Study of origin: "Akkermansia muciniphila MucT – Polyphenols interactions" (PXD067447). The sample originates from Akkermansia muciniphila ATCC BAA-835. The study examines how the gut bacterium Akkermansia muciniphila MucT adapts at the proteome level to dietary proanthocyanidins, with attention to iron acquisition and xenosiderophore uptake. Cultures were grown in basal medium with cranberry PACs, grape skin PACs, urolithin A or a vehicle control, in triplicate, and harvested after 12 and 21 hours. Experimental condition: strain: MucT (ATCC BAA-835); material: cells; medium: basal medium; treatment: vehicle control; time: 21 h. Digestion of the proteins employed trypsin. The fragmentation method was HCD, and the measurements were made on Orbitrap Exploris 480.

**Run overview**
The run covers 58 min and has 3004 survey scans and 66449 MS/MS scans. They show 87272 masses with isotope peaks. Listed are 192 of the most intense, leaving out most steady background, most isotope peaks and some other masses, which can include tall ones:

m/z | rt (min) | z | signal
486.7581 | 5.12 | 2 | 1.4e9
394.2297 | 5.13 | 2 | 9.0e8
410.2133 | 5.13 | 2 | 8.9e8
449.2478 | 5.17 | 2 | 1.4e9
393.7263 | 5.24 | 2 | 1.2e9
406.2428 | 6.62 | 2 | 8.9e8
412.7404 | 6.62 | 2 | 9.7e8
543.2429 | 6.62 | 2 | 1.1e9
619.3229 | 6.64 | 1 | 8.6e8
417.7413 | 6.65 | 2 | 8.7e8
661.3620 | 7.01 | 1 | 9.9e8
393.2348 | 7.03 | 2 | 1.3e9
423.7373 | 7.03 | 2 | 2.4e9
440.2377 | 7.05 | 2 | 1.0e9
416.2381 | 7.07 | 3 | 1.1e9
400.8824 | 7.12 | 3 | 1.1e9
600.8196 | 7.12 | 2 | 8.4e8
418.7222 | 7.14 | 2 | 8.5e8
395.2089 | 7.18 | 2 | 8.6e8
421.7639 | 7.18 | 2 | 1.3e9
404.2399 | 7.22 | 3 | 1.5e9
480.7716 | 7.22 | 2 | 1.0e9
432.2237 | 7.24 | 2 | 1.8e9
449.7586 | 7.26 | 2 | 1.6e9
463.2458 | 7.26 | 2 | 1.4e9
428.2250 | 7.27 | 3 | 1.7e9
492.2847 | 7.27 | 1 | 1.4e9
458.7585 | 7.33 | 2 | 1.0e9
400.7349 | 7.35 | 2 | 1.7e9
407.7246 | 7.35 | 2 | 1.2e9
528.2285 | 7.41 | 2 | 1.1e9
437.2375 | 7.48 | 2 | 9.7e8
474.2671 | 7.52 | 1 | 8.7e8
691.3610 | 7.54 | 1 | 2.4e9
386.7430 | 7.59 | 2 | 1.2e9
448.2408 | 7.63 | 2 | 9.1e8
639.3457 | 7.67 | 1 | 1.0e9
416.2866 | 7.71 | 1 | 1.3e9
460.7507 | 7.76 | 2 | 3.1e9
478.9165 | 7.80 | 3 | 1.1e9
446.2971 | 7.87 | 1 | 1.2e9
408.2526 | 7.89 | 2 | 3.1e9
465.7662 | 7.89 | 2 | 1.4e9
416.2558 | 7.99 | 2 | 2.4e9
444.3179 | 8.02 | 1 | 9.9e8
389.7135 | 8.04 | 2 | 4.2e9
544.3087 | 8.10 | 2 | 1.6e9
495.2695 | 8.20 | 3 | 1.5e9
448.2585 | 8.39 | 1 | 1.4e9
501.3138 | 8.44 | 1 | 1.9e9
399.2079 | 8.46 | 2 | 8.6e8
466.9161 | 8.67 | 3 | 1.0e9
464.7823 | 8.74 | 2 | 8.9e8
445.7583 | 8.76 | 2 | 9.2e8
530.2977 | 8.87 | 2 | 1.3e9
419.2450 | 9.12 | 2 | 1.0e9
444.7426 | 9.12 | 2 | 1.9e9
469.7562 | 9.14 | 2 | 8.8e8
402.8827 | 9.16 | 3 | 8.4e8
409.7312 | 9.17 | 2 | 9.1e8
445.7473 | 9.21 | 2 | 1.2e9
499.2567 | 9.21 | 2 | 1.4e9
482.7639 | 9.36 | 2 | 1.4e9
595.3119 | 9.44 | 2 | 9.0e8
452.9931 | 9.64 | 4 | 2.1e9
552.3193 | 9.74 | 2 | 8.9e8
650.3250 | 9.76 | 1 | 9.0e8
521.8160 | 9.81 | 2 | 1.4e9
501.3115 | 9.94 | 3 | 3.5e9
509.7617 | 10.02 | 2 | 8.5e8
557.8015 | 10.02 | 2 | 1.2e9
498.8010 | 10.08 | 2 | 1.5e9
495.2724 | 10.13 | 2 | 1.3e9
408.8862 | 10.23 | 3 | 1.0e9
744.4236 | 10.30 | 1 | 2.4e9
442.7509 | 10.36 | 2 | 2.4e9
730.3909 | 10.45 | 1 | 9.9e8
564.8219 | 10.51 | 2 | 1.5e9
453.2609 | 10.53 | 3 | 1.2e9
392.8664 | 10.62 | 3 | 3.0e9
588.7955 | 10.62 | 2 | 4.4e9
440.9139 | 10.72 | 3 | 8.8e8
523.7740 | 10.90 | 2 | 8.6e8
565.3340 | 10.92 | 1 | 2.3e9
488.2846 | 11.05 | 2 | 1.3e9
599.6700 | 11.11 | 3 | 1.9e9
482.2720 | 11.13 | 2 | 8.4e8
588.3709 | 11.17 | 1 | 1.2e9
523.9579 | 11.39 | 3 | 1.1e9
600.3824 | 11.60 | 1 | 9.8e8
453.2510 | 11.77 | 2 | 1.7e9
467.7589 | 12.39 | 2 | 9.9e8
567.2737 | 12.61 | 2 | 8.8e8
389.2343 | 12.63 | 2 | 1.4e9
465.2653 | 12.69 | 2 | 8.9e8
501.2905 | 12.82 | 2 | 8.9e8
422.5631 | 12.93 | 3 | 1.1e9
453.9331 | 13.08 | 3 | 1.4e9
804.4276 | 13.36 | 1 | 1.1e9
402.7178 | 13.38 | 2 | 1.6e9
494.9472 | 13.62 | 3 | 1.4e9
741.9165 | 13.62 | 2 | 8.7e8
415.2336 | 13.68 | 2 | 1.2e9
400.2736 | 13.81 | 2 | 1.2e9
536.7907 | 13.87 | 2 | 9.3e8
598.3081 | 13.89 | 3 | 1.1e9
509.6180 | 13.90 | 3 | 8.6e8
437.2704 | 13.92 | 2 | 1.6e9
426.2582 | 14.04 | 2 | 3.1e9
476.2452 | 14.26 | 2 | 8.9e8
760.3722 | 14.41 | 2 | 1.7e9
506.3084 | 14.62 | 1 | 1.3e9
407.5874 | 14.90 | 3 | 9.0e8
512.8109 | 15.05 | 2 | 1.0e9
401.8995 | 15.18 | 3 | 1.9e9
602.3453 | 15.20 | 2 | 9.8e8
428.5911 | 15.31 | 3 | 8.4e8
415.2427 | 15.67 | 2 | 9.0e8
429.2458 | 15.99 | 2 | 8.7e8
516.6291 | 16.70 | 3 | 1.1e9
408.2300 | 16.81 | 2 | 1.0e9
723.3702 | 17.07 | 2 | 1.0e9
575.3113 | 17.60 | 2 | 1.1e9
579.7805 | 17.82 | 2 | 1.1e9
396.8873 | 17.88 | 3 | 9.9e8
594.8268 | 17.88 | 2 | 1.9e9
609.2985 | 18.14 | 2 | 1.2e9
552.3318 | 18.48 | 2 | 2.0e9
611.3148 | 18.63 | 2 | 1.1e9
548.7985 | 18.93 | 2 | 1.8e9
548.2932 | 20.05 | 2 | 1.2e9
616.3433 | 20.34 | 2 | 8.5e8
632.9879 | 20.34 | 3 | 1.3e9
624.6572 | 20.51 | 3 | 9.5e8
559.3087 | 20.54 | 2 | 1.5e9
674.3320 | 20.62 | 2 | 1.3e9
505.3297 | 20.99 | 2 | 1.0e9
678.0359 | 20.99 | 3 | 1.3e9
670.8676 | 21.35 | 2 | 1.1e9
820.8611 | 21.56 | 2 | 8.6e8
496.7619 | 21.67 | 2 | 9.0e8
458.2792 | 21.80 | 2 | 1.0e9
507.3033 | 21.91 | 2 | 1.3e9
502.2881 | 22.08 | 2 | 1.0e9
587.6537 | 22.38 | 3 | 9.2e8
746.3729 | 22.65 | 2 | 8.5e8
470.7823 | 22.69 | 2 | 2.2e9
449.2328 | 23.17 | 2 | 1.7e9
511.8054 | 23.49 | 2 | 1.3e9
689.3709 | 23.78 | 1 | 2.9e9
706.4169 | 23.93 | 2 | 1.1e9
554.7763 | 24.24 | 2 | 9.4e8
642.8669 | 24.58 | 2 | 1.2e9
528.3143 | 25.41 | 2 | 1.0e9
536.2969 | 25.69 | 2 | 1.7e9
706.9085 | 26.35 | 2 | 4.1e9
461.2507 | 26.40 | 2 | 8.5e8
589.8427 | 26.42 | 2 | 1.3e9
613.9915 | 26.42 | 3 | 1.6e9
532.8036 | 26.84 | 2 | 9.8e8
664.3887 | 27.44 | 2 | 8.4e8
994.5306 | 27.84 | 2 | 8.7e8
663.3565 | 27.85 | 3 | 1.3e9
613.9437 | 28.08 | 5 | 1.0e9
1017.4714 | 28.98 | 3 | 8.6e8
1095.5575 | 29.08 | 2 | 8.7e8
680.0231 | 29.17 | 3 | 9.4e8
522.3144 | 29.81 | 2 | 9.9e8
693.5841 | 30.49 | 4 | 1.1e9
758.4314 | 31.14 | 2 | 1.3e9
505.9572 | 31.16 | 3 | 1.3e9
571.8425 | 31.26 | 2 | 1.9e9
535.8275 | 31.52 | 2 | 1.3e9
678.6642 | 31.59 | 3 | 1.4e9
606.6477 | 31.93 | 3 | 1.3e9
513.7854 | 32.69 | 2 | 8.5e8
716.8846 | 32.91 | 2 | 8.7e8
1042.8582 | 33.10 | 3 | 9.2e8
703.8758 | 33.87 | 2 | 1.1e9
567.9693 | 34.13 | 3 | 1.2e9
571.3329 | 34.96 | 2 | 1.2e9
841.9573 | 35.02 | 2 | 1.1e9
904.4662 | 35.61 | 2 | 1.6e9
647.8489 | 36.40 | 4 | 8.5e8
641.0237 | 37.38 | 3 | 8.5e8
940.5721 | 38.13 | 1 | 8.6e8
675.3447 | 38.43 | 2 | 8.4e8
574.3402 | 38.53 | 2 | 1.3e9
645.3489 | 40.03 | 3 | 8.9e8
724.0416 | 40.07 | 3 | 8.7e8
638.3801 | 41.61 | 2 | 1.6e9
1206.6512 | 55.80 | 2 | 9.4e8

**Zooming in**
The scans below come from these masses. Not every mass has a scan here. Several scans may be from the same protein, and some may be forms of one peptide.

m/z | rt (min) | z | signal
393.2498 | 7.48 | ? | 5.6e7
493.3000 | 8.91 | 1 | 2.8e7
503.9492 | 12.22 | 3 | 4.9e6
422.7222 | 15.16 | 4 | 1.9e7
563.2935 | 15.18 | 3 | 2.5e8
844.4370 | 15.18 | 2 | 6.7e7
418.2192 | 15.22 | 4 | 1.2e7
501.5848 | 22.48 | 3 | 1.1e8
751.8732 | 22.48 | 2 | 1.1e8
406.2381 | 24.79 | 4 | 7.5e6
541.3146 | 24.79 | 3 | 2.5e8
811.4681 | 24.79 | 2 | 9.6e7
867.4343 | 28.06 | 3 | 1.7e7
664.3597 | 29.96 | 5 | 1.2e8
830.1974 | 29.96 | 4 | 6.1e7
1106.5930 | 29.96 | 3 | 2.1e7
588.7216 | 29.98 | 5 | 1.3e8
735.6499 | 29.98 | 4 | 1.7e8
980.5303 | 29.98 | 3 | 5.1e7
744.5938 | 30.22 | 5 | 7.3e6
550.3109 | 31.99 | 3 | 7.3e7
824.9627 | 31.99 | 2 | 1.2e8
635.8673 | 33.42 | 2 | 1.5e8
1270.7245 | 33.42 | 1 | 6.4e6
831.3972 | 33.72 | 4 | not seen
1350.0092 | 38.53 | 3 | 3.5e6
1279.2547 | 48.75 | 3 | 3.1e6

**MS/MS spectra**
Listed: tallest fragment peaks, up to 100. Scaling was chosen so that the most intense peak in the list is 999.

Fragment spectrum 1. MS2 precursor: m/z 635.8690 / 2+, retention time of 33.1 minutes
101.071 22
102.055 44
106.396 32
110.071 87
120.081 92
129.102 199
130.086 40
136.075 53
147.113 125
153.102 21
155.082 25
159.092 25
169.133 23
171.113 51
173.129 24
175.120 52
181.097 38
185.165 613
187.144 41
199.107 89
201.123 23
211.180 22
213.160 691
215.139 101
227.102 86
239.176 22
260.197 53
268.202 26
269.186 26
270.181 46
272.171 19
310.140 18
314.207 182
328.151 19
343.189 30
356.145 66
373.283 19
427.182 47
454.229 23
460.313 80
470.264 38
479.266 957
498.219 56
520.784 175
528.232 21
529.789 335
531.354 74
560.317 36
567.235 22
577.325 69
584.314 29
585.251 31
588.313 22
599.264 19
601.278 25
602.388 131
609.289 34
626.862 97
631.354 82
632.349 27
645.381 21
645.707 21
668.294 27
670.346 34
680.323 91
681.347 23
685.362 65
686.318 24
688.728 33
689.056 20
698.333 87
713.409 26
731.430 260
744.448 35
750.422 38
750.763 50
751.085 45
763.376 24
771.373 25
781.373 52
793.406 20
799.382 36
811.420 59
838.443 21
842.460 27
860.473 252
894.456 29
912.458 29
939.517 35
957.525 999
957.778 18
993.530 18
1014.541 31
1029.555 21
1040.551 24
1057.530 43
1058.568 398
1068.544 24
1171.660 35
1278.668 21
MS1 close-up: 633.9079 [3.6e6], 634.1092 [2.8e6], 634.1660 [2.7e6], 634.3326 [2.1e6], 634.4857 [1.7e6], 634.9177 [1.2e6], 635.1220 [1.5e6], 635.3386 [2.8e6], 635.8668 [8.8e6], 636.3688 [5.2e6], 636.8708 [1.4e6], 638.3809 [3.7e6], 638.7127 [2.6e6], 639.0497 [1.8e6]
What it could be:
  VLTPEEAASLIK (confident)
Annotation: immonium E at 102.055 | y1-H2O at 129.102 | y1-NH3 at 130.086 | y1 at 147.113 | internal TP-CO at 171.113 | internal SL-CO at 173.129 | internal TP-H2O at 181.097 | a2 at 185.165 | internal LT-CO at 187.144 | internal TP at 199.107 | internal SL at 201.123 | b2 at 213.160 | internal LT at 215.139 | internal PE at 227.102 | y2 at 260.197 | internal TPE-H2O at 310.140 | b3 at 314.207 | internal TPE at 328.151 | internal PEE at 356.145 | y3 at 373.283 | internal PEEA at 427.182 | y4 at 460.313 | y9-H2O^2 at 470.264 | y9^2 at 479.266 | internal PEEAA at 498.219 | y10-H2O^2 at 520.784 | y10^2 at 529.789 | y5 at 531.354 | y11-H2O^2 at 577.325 | internal PEEAAS at 585.251 | y6 at 602.388 | parent-H2O^2 at 626.862 | y7 at 731.430 | b8-H2O at 793.406 | b8 at 811.420 | y8-H2O at 842.460 | y8 at 860.473 | y9-H2O at 939.517 | y9 at 957.525 | b10-H2O at 993.530 | y10 at 1058.568 | y11 at 1171.660

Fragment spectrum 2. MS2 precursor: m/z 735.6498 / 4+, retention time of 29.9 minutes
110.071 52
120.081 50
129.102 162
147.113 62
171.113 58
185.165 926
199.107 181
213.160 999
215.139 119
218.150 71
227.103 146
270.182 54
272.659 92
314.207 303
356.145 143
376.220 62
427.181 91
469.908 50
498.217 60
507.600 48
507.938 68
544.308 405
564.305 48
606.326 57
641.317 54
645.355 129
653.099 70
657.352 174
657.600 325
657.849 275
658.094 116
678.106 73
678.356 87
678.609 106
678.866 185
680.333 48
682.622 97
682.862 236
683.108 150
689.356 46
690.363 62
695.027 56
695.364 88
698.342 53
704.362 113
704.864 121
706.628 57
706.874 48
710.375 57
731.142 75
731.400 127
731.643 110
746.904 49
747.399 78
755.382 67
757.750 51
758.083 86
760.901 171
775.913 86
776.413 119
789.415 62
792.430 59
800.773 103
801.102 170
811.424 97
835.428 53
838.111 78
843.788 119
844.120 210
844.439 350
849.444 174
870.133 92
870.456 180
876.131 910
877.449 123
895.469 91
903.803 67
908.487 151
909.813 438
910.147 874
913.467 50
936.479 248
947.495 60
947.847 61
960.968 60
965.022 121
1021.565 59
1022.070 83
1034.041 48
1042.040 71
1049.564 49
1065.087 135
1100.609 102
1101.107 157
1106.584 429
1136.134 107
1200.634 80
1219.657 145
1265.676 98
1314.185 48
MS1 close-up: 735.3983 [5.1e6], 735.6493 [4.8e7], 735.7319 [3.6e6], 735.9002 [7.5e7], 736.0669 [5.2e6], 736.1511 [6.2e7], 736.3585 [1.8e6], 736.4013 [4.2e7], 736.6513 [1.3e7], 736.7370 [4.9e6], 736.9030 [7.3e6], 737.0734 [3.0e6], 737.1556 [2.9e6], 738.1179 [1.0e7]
Compared with scan 1, the neutral mass is about 1668.85 Da heavier. Shared peaks include scan 1's b2, b3, b8 and y1.
What it could be:
  VLTPEEAASLIKHGHHIGLSGFTPAGTAK (confident)
Annotation: immonium H at 110.071 | immonium F at 120.081 | y1-H2O at 129.102 | y1 at 147.113 | internal IG at 171.113 | a2 at 185.165 | internal TP at 199.107 | b2 at 213.160 | internal LT at 215.139 | y2 at 218.150 | internal PE at 227.103 | y6^2 at 272.659 | b3 at 314.207 | internal PEE at 356.145 | y4 at 376.220 | internal PEEA at 427.181 | internal PEEAA at 498.217 | y6 at 544.308 | y7 at 645.355 | y26^4 at 657.352 | y26^4 iso1 at 657.600 | y26^4 iso2 at 657.849 | y26^4 iso3 at 658.094 | y14^2 at 678.866 | parent-H2O^4 at 731.142 | parent-NH3^4 at 731.400 | y15^2 at 747.399 | y23^3 at 757.750 | y23^3 iso1 at 758.083 | y16^2 at 775.913 | y16^2 iso1 at 776.413 | y8 at 792.430 | y24^3 at 800.773 | y24^3 iso1 at 801.102 | b8 at 811.424 | y17-H2O^2 at 835.428 | y25^3 at 843.788 | y25^3 iso1 at 844.120 | y17^2 at 844.439 | y9 at 849.444 | y26^3 at 876.131 | y18^2 at 908.487 | y27^3 at 909.813 | y27^3 iso1 at 910.147 | y10 at 936.479 | y28^3 at 947.495 | y19^2 at 965.022 | y20^2 at 1021.565 | y20^2 iso1 at 1022.070 | y11 at 1049.564 | y21^2 at 1065.087 | y22^2 at 1100.609 | y22^2 iso1 at 1101.107 | y12 at 1106.584 | y23^2 at 1136.134 | y24^2 at 1200.634 | y13 at 1219.657

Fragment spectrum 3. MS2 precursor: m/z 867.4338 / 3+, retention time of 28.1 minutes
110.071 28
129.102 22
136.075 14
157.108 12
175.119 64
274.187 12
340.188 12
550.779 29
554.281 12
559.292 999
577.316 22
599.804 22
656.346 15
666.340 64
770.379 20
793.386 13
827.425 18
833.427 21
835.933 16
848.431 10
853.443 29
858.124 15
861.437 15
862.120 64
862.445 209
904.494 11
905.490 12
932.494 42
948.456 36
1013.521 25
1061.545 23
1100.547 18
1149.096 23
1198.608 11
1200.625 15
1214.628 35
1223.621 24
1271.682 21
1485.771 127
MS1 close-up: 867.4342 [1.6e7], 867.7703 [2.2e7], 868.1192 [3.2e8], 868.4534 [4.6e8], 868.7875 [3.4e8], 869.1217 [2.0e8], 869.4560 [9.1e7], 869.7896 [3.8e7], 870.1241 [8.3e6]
What it could be:
  KAVNNGEIAYNDIHLSQMAQEVR (fairly confident)
Annotation: immonium H at 110.071 | immonium Y at 136.075 | y1-H2O at 157.108 | y1 at 175.119 | y2 at 274.187 | y10^2 at 599.804 | y11^2 at 656.346 | b14^2 at 770.379 | y8 at 948.456 | y9 at 1061.545 | y10 at 1198.608
Probable second peptide in the scan: RVGGATYQVPLEVDPARSESLAMR (3+, m/z 868.12): y5 at 577.316 | y7 at 793.386 | b8 at 833.427 | b9 at 932.494 | b12 at 1271.682 | b14 at 1485.771

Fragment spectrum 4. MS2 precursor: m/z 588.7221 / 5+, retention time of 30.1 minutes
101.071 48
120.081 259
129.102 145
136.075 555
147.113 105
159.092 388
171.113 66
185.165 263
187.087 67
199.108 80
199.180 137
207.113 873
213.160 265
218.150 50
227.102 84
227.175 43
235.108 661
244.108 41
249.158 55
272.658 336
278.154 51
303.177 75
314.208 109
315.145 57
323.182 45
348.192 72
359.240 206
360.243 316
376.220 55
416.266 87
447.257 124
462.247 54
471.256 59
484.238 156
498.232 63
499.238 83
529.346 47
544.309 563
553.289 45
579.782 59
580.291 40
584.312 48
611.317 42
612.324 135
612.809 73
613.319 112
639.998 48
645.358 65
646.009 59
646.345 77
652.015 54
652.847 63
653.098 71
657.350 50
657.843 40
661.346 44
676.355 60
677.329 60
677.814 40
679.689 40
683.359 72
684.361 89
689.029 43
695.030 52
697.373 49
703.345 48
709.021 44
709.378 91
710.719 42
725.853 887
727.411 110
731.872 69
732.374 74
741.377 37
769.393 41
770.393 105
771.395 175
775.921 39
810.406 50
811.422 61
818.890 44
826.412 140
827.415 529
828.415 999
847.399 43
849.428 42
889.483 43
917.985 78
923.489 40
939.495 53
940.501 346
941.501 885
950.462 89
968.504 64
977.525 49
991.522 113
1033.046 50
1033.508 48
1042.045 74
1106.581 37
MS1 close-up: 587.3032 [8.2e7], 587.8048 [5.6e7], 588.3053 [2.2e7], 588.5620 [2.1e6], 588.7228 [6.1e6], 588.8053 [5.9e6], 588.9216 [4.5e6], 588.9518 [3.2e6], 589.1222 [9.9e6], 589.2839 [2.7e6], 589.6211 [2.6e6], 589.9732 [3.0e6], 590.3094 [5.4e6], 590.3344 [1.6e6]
Same neutral mass as scan 2, in a different charge state and at about the same time. The peaks in common include that scan's b8, y1, y2, y4, y6, y6^2, y7 and y12.
What it could be:
  VLTPEEAASLIKHGHHIGLSGFTPAGTAK (fairly confident)
Annotation: immonium F at 120.081 | y1-H2O at 129.102 | y1 at 147.113 | a2 at 185.165 | b2 at 213.160 | y2 at 218.150 | y6^2 at 272.658 | b3 at 314.208 | y7^2 at 323.182 | y4 at 376.220 | y5 at 447.257 | y6 at 544.309 | y7 at 645.358 | b8 at 811.422 | y12 at 1106.581
Probable second peptide in the scan: AYLGSALGYMK (2+, m/z 587.30): b2 at 235.108 | y2 at 278.154 | b3 at 348.192 | y7 at 769.393 | y8 at 826.412 | y9 at 939.495

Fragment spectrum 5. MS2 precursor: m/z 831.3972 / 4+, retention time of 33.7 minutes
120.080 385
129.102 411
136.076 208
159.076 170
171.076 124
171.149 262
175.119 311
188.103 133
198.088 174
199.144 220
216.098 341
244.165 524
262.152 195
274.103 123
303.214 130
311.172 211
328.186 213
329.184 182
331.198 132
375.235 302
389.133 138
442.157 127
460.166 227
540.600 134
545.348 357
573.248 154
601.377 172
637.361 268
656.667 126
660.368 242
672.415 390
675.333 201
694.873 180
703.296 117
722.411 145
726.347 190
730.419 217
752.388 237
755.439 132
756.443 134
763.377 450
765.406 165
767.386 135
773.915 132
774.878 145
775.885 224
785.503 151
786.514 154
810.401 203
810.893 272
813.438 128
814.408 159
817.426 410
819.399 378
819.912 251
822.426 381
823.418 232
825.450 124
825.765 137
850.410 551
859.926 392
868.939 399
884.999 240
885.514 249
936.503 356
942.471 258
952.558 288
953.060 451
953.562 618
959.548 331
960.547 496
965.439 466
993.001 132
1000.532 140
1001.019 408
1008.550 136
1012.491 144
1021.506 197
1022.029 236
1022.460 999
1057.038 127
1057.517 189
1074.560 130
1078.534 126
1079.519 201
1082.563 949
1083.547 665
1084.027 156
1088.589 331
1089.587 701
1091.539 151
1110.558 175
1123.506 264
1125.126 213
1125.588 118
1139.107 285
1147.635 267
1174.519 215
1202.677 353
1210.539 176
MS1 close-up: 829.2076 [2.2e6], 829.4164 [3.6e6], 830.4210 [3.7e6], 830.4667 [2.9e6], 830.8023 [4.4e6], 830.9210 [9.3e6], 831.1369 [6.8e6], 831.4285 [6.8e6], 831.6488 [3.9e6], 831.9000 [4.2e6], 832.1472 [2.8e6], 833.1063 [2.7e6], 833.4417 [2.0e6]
What it could be:
  IAEAEHEKGNPFQVSVFTGASTGDSCDGILSR (confident)
Annotation: immonium F at 120.080 | y1 at 175.119 | internal GAS-H2O at 198.088 | internal GAS at 216.098 | y2 at 262.152 | internal TGD at 274.103 | y3 at 375.235 | y6 at 660.368 | b13^2 at 726.347 | y7 at 763.377 | b14^2 at 775.885 | b15-H2O^2 at 810.401 | b15-NH3^2 at 810.893 | b15^2 at 819.399 | y8 at 850.410 | b16-H2O^2 at 859.926 | b16^2 at 868.939 | b17^2 at 942.471 | y9 at 965.439 | b18^2 at 993.001 | b19-H2O^2 at 1012.491 | b19^2 at 1021.506 | y10 at 1022.460 | b10 at 1079.519 | b21-H2O^2 at 1091.539 | y11 at 1123.506 | y12 at 1210.539

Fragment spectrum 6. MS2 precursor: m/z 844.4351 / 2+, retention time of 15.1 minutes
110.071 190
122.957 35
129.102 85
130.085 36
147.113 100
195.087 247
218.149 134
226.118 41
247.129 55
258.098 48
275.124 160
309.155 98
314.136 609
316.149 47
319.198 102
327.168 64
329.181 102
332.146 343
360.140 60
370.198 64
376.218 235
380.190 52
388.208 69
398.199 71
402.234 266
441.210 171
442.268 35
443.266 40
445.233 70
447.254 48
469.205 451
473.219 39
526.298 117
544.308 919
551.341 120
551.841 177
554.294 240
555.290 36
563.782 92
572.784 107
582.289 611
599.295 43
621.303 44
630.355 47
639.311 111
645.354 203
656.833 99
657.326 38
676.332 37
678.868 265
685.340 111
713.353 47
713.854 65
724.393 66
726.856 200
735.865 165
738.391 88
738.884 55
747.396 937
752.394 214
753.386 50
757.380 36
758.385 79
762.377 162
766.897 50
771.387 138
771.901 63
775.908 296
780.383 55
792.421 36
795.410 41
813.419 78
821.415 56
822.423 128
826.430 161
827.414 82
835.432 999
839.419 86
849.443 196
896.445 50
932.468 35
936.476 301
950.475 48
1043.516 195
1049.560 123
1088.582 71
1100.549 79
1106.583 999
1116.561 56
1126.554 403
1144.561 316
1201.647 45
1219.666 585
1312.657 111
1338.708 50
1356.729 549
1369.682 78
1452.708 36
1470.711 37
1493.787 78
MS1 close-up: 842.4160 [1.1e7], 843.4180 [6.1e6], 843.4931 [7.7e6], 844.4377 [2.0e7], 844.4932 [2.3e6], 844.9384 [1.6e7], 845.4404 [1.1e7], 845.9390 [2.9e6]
Compared with scan 2, the neutral mass is about 1251.71 Da lighter. The peaks in common include that scan's y9, y10, y11, y12, y13, y14^2, y15^2 and y16^2.
What it could be:
  HGHHIGLSGFTPAGTAK (confident)
Annotation: immonium H at 110.071 | y1-H2O at 129.102 | y1-NH3 at 130.085 | y1 at 147.113 | b2 at 195.087 | y2 at 218.149 | internal PAG at 226.118 | internal HH-CO at 247.129 | internal HH at 275.124 | b3-H2O at 314.136 | y3 at 319.198 | internal TPAG at 327.168 | b3 at 332.146 | y4 at 376.218 | y8-NH3^2 at 388.208 | a4 at 441.210 | internal GHHI at 445.233 | y5 at 447.254 | b4 at 469.205 | y6-H2O at 526.298 | y6 at 544.308 | a5 at 554.294 | b11-H2O^2 at 563.782 | b11^2 at 572.784 | b5 at 582.289 | b6 at 639.311 | y7 at 645.354 | b13^2 at 656.833 | b14-H2O^2 at 676.332 | y14^2 at 678.868 | b14^2 at 685.340 | b15-H2O^2 at 726.856 | b15^2 at 735.865 | y15-H2O^2 at 738.391 | y15-NH3^2 at 738.884 | y15^2 at 747.396 | b7 at 752.394 | b16-H2O^2 at 762.377 | y16-H2O^2 at 766.897 | b16^2 at 771.387 | y16^2 at 775.908 | y8 at 792.421 | b8-H2O at 821.415 | parent-H2O^2 at 835.432 | b8 at 839.419 | y9 at 849.443 | b9 at 896.445 | y10 at 936.476 | b10 at 1043.516 | y11 at 1049.560 | y12-H2O at 1088.582 | y12 at 1106.583 | a11 at 1116.561 | b11-H2O at 1126.554 | b11 at 1144.561 | y13-H2O at 1201.647 | y13 at 1219.666 | b13 at 1312.657 | y14-H2O at 1338.708 | y14 at 1356.729 | b14 at 1369.682 | b15-H2O at 1452.708 | b15 at 1470.711 | y15 at 1493.787

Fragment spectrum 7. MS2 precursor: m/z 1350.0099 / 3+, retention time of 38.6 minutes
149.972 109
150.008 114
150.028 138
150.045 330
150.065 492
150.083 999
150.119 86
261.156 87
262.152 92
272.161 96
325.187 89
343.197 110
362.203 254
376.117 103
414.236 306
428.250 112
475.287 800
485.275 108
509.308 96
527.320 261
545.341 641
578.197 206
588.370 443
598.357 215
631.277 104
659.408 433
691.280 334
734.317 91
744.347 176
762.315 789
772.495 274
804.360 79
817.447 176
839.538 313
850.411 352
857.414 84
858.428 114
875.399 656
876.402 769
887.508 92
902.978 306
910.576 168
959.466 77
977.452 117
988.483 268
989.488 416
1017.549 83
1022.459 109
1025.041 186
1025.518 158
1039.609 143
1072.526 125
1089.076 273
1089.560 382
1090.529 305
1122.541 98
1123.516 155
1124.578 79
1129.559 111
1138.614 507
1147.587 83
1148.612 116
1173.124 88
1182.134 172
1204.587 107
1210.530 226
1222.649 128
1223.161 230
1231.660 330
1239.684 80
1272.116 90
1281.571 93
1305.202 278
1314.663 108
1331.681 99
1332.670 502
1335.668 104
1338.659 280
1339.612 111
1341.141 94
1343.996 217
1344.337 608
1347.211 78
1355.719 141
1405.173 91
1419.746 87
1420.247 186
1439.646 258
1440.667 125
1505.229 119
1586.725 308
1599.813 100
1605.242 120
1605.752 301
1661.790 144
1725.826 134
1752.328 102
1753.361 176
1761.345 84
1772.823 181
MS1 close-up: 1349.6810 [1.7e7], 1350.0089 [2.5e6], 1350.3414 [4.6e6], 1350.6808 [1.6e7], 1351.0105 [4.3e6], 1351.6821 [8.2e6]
Compared with scan 5, this peptide measures about 725.45 Da heavier. Recurring here: that scan's y2, y8, y10, y11 and y12. Shifted by that mass, divided by the ion's charge: that scan's b13^2 to 1089.076 (b21^2 here), b14^2 to 1138.614 (b22^2 here), b15^2 to 1182.134 (b23^2 here), b16^2 to 1231.660 (b24^2 here), b17^2 to 1305.202 (b25^2 here).
What it could be:
  AVTAALAKIAEAEHEKGNPFQVSVFTGASTGDSCDGILSR (confident)
Annotation: y2 at 262.152 | b3 at 272.161 | b4-H2O at 325.187 | b4 at 343.197 | b5 at 414.236 | b6-H2O at 509.308 | b6 at 527.320 | y5 at 545.341 | b7 at 598.357 | b16^2 at 817.447 | b9 at 839.538 | y8 at 850.411 | b18^2 at 902.978 | b10 at 910.576 | y10 at 1022.459 | b20^2 at 1025.041 | b11 at 1039.609 | b21^2 at 1089.076 | y22^2 at 1122.541 | y11 at 1123.516 | b22^2 at 1138.614 | b23-H2O^2 at 1173.124 | b23^2 at 1182.134 | y12 at 1210.530 | b13-NH3 at 1222.649 | b24-NH3^2 at 1223.161 | b24^2 at 1231.660 | b13 at 1239.684 | y25^2 at 1272.116 | y13 at 1281.571 | b25^2 at 1305.202 | parent-H2O^3 at 1343.996 | parent-NH3^3 at 1344.337 | b26-NH3^2 at 1347.211 | b26^2 at 1355.719 | y27^2 at 1405.173 | b28^2 at 1419.746 | b28^2 iso1 at 1420.247 | y15 at 1439.646 | y29^2 at 1505.229 | y16 at 1586.725 | b32^2 at 1599.813 | y31^2 at 1605.242 | y31^2 iso1 at 1605.752 | y32^2 at 1661.790 | y33^2 at 1725.826 | b35^2 at 1752.328 | y34^2 at 1761.345 | y18 at 1772.823

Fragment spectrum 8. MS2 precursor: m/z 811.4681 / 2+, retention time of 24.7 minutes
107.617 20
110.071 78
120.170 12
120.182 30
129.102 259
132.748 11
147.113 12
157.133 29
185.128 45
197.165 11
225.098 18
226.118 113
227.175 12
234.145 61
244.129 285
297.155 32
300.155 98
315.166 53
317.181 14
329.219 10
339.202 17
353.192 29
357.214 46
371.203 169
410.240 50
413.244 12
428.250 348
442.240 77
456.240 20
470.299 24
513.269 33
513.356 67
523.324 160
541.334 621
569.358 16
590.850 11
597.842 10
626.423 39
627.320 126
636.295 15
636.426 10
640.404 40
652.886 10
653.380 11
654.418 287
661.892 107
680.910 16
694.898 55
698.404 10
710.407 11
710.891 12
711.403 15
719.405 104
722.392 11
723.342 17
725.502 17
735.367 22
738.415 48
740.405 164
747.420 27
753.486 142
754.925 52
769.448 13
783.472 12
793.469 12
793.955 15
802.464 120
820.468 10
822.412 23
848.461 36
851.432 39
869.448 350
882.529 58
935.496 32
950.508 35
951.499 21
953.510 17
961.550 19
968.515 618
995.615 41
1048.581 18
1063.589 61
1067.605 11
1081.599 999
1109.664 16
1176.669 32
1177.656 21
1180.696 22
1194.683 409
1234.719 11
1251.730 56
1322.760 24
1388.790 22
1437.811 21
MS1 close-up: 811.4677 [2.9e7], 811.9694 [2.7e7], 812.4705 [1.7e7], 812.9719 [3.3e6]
What it could be:
  LADKIIVELNAAHSK (confident)
Annotation: immonium H at 110.071 | y1-H2O at 129.102 | y1 at 147.113 | a2 at 157.133 | b2 at 185.128 | internal HS at 225.098 | internal II at 227.175 | y2 at 234.145 | internal DK at 244.129 | b3 at 300.155 | internal ADK at 315.166 | y3-H2O at 353.192 | internal DKI at 357.214 | y3 at 371.203 | b4-H2O at 410.240 | b4 at 428.250 | y4 at 442.240 | internal DKII at 470.299 | b5-H2O at 523.324 | b5 at 541.334 | b11^2 at 590.850 | y11^2 at 597.842 | a6 at 626.423 | y6 at 627.320 | y12-H2O^2 at 652.886 | y12-NH3^2 at 653.380 | b6 at 654.418 | y12^2 at 661.892 | b13^2 at 694.898 | y13-H2O^2 at 710.407 | y13-NH3^2 at 710.891 | y13^2 at 719.405 | y7-H2O at 722.392 | b14^2 at 738.415 | y7 at 740.405 | b7 at 753.486 | y14^2 at 754.925 | parent-H2O^2 at 802.464 | y8-H2O at 851.432 | y8 at 869.448 | b8 at 882.529 | y9-H2O at 950.508 | y9 at 968.515 | b9 at 995.615 | y10-H2O at 1063.589 | y10 at 1081.599 | b10 at 1109.664 | y11-H2O at 1176.669 | y11-NH3 at 1177.656 | b11 at 1180.696 | y11 at 1194.683 | b12 at 1251.730 | b13 at 1388.790 | y13 at 1437.811

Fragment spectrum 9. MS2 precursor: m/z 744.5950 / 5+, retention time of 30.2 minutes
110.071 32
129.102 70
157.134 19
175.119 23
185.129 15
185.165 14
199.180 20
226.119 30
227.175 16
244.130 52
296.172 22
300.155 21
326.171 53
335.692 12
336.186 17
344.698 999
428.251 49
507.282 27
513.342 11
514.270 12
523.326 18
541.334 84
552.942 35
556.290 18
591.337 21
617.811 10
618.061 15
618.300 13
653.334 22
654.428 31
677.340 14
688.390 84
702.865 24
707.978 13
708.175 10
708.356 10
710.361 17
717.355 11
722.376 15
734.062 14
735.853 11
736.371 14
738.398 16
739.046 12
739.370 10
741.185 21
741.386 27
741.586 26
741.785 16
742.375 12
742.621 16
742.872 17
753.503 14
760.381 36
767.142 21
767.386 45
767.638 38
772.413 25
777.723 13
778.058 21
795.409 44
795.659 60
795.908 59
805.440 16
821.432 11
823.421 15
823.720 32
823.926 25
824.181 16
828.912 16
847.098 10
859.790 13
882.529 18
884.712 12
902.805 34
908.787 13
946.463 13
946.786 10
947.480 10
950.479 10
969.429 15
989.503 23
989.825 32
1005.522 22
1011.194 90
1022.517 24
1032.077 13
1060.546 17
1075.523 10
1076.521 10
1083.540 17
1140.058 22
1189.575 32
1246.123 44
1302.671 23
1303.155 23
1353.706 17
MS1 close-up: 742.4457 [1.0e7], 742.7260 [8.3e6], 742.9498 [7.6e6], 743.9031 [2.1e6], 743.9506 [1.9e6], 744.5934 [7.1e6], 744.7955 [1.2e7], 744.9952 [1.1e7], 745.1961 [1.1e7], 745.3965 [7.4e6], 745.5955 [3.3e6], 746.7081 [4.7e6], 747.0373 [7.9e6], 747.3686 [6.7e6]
Against scan 8, this peptide measures about 2097.02 Da heavier. The peaks in common include that scan's b2, b3, b4, b5, b6 and b8.
What it could be:
  LADKIIVELNAAHSKSAMGLHDVYEPLDPPYRR (confident)
Annotation: immonium H at 110.071 | a2 at 157.134 | y1 at 175.119 | b2 at 185.129 | internal II-CO at 199.180 | internal II at 227.175 | internal DK at 244.130 | y4^2 at 296.172 | b3 at 300.155 | internal PLD at 326.171 | y5-NH3^2 at 336.186 | y5^2 at 344.698 | b4 at 428.251 | y8^2 at 507.282 | a5 at 513.342 | b5-H2O at 523.326 | b5 at 541.334 | y13^3 at 552.942 | y4 at 591.337 | y10^2 at 653.334 | b6 at 654.428 | y5 at 688.390 | y11^2 at 702.865 | b21^3 at 734.062 | parent-NH3^5 at 741.185 | parent-NH3^5 iso1 at 741.386 | parent-NH3^5 iso2 at 741.586 | parent-NH3^5 iso3 at 741.785 | y12^2 at 760.381 | b22^3 at 772.413 | y20^3 at 777.723 | y20^3 iso1 at 778.058 | b23^3 at 805.440 | y21^3 at 823.421 | y13^2 at 828.912 | y22^3 at 847.098 | b24^3 at 859.790 | b8 at 882.529 | b25^3 at 902.805 | y24^3 at 908.787 | y25^3 at 946.463 | y26^3 at 989.503 | b28^3 at 1011.194 | y27^3 at 1022.517 | b20^2 at 1032.077 | b25^2 at 1353.706

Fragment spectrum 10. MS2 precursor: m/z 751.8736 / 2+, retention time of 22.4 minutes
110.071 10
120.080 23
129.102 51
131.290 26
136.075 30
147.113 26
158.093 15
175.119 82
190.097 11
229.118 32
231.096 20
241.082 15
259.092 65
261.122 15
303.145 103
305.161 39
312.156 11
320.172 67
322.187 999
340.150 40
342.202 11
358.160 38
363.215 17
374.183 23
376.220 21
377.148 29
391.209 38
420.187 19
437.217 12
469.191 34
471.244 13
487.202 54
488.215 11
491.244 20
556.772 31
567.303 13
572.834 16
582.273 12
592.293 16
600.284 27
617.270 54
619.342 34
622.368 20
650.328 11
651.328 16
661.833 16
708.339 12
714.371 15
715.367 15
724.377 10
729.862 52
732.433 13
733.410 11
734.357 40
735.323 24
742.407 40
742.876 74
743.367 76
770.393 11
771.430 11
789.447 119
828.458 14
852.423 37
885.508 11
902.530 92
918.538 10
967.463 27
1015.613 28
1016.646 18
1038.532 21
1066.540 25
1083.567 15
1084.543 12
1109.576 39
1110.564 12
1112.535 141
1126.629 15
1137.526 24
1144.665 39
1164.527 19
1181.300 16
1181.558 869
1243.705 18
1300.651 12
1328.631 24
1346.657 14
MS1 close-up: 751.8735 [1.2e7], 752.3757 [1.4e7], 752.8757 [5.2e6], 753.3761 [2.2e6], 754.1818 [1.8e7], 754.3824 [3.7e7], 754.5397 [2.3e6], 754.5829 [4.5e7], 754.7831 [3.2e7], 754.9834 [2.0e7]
What it could be:
  YRAPYTTNVDFR (confident)
Annotation: immonium F at 120.080 | immonium Y at 136.075 | y1-NH3 at 158.093 | y1 at 175.119 | internal PY at 261.122 | b2-NH3 at 303.145 | y2-NH3 at 305.161 | b2 at 320.172 | y2 at 322.187 | a3 at 363.215 | b3-NH3 at 374.183 | b3 at 391.209 | y3-NH3 at 420.187 | y3 at 437.217 | y9^2 at 556.772 | b10-H2O^2 at 582.273 | y10^2 at 592.293 | y5 at 650.328 | b5 at 651.328 | y11-NH3^2 at 661.833 | b6-H2O at 734.357 | parent-H2O^2 at 742.876 | parent-NH3^2 at 743.367 | y7 at 852.423 | b8 at 967.463 | a9 at 1038.532 | b9 at 1066.540 | y9 at 1112.535 | b10-NH3 at 1164.527 | b10 at 1181.558 | b11 at 1328.631

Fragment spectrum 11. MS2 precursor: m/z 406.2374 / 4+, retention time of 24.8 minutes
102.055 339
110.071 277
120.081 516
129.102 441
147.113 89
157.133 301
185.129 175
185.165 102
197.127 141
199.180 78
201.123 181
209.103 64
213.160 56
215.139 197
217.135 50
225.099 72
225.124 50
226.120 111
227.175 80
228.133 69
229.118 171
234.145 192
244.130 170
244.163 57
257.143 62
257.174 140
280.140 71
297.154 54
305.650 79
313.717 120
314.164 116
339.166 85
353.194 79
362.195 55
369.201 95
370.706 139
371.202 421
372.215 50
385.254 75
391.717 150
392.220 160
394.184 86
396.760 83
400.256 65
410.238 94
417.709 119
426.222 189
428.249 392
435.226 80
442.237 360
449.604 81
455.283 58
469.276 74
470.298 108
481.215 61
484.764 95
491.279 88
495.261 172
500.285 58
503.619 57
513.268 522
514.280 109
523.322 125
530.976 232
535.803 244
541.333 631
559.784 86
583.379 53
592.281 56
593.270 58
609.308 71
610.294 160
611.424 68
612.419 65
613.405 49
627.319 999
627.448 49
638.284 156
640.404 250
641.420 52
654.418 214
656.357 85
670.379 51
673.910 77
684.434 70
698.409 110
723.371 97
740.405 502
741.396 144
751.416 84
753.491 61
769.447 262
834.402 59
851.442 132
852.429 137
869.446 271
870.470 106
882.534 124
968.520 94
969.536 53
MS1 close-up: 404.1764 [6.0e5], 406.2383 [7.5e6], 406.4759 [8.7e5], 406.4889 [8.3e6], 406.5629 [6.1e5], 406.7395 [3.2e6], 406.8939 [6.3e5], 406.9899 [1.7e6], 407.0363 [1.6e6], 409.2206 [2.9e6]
The same neutral mass as scan 8, at another charge and at about the same time. Shared peaks include that scan's y1, y2, y3, y4, y6, y7, y8 and y9.
What it could be:
  LADKIIVELNAAHSK (confident)
Annotation: immonium E at 102.055 | immonium H at 110.071 | y1-H2O at 129.102 | y1 at 147.113 | a2 at 157.133 | b2 at 185.129 | internal IV-CO at 185.165 | internal II-CO at 199.180 | internal VE-CO at 201.123 | internal AH at 209.103 | internal IV at 213.160 | internal HS at 225.099 | internal II at 227.175 | internal LN at 228.133 | internal VE at 229.118 | y2 at 234.145 | internal DK at 244.130 | y5^2 at 257.143 | internal AAH at 280.140 | y6-NH3^2 at 305.650 | y6^2 at 314.164 | y3-H2O at 353.194 | y7-NH3^2 at 362.195 | y7^2 at 370.706 | y3 at 371.202 | internal NAAH at 394.184 | a4 at 400.256 | b4-H2O at 410.238 | y8-H2O^2 at 426.222 | b4 at 428.249 | y8^2 at 435.226 | y4 at 442.237 | internal IIVE at 455.283 | internal DKII at 470.298 | y9^2 at 484.764 | y5-H2O at 495.261 | y14^3 at 503.619 | b5-H2O at 523.322 | b5 at 541.333 | y6-H2O at 609.308 | y6-NH3 at 610.294 | y6 at 627.319 | b6 at 654.418 | y7-NH3 at 723.371 | y7 at 740.405 | b7 at 753.491 | y8-H2O at 851.442 | y8-NH3 at 852.429 | y8 at 869.446 | b8 at 882.534 | y9 at 968.520

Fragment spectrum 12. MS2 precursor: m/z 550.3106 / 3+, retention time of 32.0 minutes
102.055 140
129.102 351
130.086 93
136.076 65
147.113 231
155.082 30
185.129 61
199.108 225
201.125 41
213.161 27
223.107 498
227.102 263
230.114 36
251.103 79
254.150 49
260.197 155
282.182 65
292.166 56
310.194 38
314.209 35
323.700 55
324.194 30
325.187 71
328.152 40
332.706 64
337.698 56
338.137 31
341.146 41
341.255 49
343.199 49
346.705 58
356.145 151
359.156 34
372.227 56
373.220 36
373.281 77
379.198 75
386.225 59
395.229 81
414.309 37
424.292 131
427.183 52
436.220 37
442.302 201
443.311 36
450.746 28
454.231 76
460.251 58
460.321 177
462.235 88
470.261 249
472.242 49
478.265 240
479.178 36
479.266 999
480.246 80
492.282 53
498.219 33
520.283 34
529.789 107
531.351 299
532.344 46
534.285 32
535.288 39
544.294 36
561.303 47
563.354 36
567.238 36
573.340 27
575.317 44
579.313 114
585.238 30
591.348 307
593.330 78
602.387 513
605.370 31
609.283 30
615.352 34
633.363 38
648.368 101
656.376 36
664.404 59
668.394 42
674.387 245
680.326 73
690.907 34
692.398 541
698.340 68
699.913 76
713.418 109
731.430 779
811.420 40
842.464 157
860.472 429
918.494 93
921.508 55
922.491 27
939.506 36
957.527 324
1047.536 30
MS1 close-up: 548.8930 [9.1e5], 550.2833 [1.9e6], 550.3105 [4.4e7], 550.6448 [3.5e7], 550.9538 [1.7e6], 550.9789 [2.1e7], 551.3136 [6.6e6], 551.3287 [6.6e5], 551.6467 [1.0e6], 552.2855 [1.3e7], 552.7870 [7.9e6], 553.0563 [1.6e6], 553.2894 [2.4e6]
Compared with scan 1, the neutral mass is about 378.19 Da heavier. Recurring here: scan 1's y3, y5, y6, y7, y8, y9, y9^2 and y10^2. Moved by the same mass: that scan's b2 to 591.348 (b5 here), b3 to 692.398 (b6 here).
What it could be:
  SYKVLTPEEAASLIK (confident)
Annotation: immonium E at 102.055 | y1-H2O at 129.102 | y1-NH3 at 130.086 | immonium Y at 136.076 | y1 at 147.113 | internal TP at 199.108 | internal SL at 201.125 | internal VL at 213.161 | a2 at 223.107 | internal PE at 227.102 | internal AAS at 230.114 | b2 at 251.103 | y2 at 260.197 | internal YK at 292.166 | internal VLT at 314.209 | internal TPE at 328.152 | b6-H2O^2 at 337.698 | internal PEE-H2O at 338.137 | internal KVL at 341.255 | internal AASL at 343.199 | b6^2 at 346.705 | internal PEE at 356.145 | internal EAAS at 359.156 | y3 at 373.281 | b3 at 379.198 | b7-H2O^2 at 386.225 | b7^2 at 395.229 | internal PEEA at 427.183 | y4-H2O at 442.302 | b8-H2O^2 at 450.746 | b4-H2O at 460.251 | y9-H2O^2 at 470.261 | b4 at 478.265 | y9^2 at 479.266 | internal PEEAA at 498.219 | y10^2 at 529.789 | y5 at 531.351 | a5 at 563.354 | b5-H2O at 573.340 | b5 at 591.348 | y6 at 602.387 | a6 at 664.404 | b6-H2O at 674.387 | y13-H2O^2 at 690.907 | b6 at 692.398 | y13^2 at 699.913 | y7-H2O at 713.418 | y7 at 731.430 | y8-H2O at 842.464 | y8 at 860.472 | b8 at 918.494 | y9-H2O at 939.506 | y9 at 957.527 | b9 at 1047.536

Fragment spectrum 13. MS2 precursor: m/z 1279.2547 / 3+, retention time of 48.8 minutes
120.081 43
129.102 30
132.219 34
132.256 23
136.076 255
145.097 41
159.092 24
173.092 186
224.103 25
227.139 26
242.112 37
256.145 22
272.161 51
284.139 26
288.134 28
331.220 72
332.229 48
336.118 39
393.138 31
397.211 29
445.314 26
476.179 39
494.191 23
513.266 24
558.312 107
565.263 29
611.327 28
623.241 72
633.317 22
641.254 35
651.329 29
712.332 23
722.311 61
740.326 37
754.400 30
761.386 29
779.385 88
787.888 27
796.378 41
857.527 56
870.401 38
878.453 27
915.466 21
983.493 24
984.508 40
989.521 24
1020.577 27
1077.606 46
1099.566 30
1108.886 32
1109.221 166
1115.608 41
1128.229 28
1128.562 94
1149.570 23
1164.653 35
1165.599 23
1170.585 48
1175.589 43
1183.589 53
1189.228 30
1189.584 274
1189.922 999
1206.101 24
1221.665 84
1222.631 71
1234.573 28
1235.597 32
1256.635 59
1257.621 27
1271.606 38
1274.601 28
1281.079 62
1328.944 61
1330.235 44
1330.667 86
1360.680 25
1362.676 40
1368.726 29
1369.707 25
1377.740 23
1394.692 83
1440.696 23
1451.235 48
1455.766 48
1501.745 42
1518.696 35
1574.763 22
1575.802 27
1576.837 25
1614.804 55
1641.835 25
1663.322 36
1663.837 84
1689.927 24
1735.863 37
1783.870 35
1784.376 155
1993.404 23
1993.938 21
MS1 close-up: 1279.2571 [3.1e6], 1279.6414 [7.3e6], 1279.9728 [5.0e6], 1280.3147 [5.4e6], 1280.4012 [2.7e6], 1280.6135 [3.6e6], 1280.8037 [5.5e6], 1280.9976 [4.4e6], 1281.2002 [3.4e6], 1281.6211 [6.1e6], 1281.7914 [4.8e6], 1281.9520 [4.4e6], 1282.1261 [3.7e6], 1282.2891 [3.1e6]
What it could be: unidentified

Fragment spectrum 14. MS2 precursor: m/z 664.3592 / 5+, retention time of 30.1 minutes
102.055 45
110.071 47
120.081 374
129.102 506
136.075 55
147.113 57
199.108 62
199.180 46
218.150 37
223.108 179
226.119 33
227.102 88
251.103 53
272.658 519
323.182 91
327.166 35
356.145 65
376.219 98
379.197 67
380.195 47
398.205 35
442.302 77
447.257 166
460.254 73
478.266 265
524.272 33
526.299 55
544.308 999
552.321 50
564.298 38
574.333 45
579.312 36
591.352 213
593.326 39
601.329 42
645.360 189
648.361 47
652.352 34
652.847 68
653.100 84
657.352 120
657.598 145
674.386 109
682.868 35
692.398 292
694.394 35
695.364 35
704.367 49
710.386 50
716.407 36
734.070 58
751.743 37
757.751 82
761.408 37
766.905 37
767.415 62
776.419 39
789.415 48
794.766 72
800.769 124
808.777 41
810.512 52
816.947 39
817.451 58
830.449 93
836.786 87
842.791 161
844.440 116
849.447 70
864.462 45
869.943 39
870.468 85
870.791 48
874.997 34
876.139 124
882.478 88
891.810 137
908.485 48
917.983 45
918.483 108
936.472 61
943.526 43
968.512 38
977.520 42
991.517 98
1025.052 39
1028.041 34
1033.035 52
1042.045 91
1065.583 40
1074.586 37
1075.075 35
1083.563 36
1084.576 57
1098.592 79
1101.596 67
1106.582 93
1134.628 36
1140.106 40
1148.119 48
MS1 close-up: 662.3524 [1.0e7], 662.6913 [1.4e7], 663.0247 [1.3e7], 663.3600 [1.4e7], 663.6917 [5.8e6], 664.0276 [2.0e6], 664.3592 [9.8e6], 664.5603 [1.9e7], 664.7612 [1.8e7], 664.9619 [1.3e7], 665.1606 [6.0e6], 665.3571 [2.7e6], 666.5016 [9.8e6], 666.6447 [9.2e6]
Compared with scan 4, the neutral mass is about 378.19 Da heavier. Recurring here: that scan's y2, y4, y5, y6, y6^2, y7, y7^2 and y12. Moved by the same mass: that scan's b2 to 591.352 (b5 here), b3 to 692.398 (b6 here).
What it could be:
  SYKVLTPEEAASLIKHGHHIGLSGFTPAGTAK (confident)
Annotation: immonium E at 102.055 | immonium H at 110.071 | immonium F at 120.081 | y1-H2O at 129.102 | immonium Y at 136.075 | y1 at 147.113 | internal TP at 199.108 | y2 at 218.150 | a2 at 223.108 | internal PAG at 226.119 | internal PE at 227.102 | b2 at 251.103 | y6^2 at 272.658 | y7^2 at 323.182 | internal TPAG at 327.166 | internal PEE at 356.145 | y4 at 376.219 | b3 at 379.197 | internal PAGTA at 398.205 | internal KVLT at 442.302 | y5 at 447.257 | b4-H2O at 460.254 | b4 at 478.266 | b9^2 at 524.272 | y6-H2O at 526.299 | y6 at 544.308 | b5 at 591.352 | y13-H2O^2 at 601.329 | y7 at 645.360 | b6-H2O at 674.386 | b6 at 692.398 | b13^2 at 695.364 | y21^3 at 710.386 | y22^3 at 734.070 | y23^3 at 757.751 | y16-H2O^2 at 766.905 | b22^3 at 794.766 | y24^3 at 800.769 | b24^3 at 842.791 | y17^2 at 844.440 | y9 at 849.447 | b25^3 at 891.810 | y18^2 at 908.485 | y10 at 936.472 | y12 at 1106.582

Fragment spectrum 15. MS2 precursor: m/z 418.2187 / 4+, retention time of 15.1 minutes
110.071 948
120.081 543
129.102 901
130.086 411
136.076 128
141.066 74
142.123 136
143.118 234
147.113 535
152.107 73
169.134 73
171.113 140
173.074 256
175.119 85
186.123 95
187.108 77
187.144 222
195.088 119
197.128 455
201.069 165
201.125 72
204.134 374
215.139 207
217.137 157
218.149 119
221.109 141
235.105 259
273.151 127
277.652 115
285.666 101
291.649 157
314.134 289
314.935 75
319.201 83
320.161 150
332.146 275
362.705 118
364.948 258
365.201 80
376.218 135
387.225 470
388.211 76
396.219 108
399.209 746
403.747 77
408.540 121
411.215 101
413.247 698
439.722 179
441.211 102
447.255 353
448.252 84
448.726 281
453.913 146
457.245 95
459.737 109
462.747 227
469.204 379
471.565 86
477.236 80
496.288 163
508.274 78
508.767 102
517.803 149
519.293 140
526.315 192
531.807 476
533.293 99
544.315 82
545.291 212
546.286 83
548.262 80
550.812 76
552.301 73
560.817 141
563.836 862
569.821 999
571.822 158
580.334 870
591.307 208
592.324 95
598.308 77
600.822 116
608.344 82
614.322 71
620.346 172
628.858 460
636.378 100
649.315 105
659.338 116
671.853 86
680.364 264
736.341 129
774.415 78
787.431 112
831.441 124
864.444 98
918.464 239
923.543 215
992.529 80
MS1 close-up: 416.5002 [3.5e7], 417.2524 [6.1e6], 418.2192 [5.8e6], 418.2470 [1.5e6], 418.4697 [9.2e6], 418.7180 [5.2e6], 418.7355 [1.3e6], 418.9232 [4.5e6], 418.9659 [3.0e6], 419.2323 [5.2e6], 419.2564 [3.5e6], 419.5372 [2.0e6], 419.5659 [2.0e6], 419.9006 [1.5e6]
Compared with scan 6, this peptide measures about 18.01 Da lighter. Shared peaks include that scan's b3, b4, y1, y2, y3, y4, y5 and y6. Shifted by that mass: that scan's y8 to 774.415, y9 to 831.441, y10 to 918.464.
What it could be:
  HGHHIGLSGFT[Dehydrated]PAGTAK (tentative)
  HGHHIGLS[Dehydrated]GFTPAGTAK (doubtful)
Positional isomers that this scan does not fully resolve.
Annotation, assuming the first: immonium H at 110.071 | immonium F at 120.081 | y1-H2O at 129.102 | y1-NH3 at 130.086 | y1 at 147.113 | b2 at 195.088 | y2-NH3 at 201.125 | y2 at 218.149 | b4^2 at 235.105 | b5^2 at 291.649 | b3-H2O at 314.134 | y3 at 319.201 | b6^2 at 320.161 | b3 at 332.146 | y4 at 376.218 | internal HHI at 388.211 | b12^3 at 408.540 | b8-H2O^2 at 411.215 | b9-H2O^2 at 439.722 | a4 at 441.211 | y5 at 447.255 | b9^2 at 448.726 | y10^2 at 459.737 | b4 at 469.204 | y6 at 544.315 | y13-H2O^2 at 592.324 | y8 at 774.415 | y9 at 831.441 | y10 at 918.464

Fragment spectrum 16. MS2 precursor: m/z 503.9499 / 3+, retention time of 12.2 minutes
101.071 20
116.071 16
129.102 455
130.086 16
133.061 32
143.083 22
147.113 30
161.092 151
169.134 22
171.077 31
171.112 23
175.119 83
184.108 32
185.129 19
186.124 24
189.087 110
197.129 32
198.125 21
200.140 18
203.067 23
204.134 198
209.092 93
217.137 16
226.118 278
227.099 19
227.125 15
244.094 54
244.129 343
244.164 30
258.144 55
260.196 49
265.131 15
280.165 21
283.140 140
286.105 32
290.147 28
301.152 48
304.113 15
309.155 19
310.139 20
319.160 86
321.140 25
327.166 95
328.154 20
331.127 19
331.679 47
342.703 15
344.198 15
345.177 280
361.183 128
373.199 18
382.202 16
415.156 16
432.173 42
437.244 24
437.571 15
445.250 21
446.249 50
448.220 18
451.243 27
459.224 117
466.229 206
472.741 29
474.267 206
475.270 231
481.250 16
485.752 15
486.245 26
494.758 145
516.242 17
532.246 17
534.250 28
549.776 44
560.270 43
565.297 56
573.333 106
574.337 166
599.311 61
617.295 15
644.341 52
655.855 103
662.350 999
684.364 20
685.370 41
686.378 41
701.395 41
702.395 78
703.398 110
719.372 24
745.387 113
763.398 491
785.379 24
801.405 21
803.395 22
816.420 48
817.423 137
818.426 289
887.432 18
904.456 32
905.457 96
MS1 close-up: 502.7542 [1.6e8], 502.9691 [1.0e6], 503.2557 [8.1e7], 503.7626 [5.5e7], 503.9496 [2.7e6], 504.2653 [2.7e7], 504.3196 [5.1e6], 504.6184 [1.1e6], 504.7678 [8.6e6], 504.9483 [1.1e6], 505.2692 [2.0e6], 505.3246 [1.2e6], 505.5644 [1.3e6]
What it could be: no peptide assigned
Part of the spectrum fits: TSDQVLADR (2+, m/z 502.75): y1 at 175.119 | b2 at 189.087 | y2 at 290.147 | b3 at 304.113 | y3 at 361.183 | b4 at 432.173 | y4 at 474.267 | y5 at 573.333 | y6 at 701.395 | y7 at 816.420

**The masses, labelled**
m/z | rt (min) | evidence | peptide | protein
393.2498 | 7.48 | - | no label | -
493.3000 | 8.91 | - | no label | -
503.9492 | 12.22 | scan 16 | no label | -
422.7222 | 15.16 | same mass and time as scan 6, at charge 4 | HGHHIGLSGFTPAGTAK | Succinate CoA transferase (B2UMA1)
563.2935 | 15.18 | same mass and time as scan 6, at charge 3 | HGHHIGLSGFTPAGTAK | Succinate CoA transferase (B2UMA1)
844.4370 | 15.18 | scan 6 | HGHHIGLSGFTPAGTAK | Succinate CoA transferase (B2UMA1)
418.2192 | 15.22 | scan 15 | HGHHIGLSGFT[Dehydrated]PAGTAK (site uncertain) | Succinate CoA transferase (B2UMA1)
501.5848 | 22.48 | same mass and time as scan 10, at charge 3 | YRAPYTTNVDFR | Succinate CoA transferase (B2UMA1)
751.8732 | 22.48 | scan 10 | YRAPYTTNVDFR | Succinate CoA transferase (B2UMA1)
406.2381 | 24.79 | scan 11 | LADKIIVELNAAHSK | Succinate CoA transferase (B2UMA1)
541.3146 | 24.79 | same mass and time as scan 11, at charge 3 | LADKIIVELNAAHSK | Succinate CoA transferase (B2UMA1)
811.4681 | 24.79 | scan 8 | LADKIIVELNAAHSK | Succinate CoA transferase (B2UMA1)
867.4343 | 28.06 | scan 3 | KAVNNGEIAYNDIHLSQMAQEVR | Succinate CoA transferase (B2UMA1)
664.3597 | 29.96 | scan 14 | SYKVLTPEEAASLIKHGHHIGLSGFTPAGTAK | Succinate CoA transferase (B2UMA1)
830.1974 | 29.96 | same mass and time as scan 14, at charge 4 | SYKVLTPEEAASLIKHGHHIGLSGFTPAGTAK | Succinate CoA transferase (B2UMA1)
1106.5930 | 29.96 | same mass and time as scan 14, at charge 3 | SYKVLTPEEAASLIKHGHHIGLSGFTPAGTAK | Succinate CoA transferase (B2UMA1)
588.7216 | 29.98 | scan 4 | VLTPEEAASLIKHGHHIGLSGFTPAGTAK | Succinate CoA transferase (B2UMA1)
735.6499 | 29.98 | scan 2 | VLTPEEAASLIKHGHHIGLSGFTPAGTAK | Succinate CoA transferase (B2UMA1)
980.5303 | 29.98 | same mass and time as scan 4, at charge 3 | VLTPEEAASLIKHGHHIGLSGFTPAGTAK | Succinate CoA transferase (B2UMA1)
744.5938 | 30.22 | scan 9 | LADKIIVELNAAHSKSAMGLHDVYEPLDPPYRR | Succinate CoA transferase (B2UMA1)
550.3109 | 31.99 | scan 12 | SYKVLTPEEAASLIK | Succinate CoA transferase (B2UMA1)
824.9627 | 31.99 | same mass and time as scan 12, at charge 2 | SYKVLTPEEAASLIK | Succinate CoA transferase (B2UMA1)
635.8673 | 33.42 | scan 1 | VLTPEEAASLIK | Succinate CoA transferase (B2UMA1)
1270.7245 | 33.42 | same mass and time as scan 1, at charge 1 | VLTPEEAASLIK | Succinate CoA transferase (B2UMA1)
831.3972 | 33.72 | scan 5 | IAEAEHEKGNPFQVSVFTGASTGDSCDGILSR | Succinate CoA transferase (B2UMA1)
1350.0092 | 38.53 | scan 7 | AVTAALAKIAEAEHEKGNPFQVSVFTGASTGDSCDGILSR | Succinate CoA transferase (B2UMA1)
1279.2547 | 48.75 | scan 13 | no label | -

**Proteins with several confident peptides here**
- Scans 1, 2, 3, 4, 5, 6, 7, 8, 9, 10, 11, 12, 14 and 15: 11 peptides of Succinate CoA transferase (Amuc_0206, B2UMA1). These scans cover residues 2-73, 79-113 and 151-183 of its 498 residues.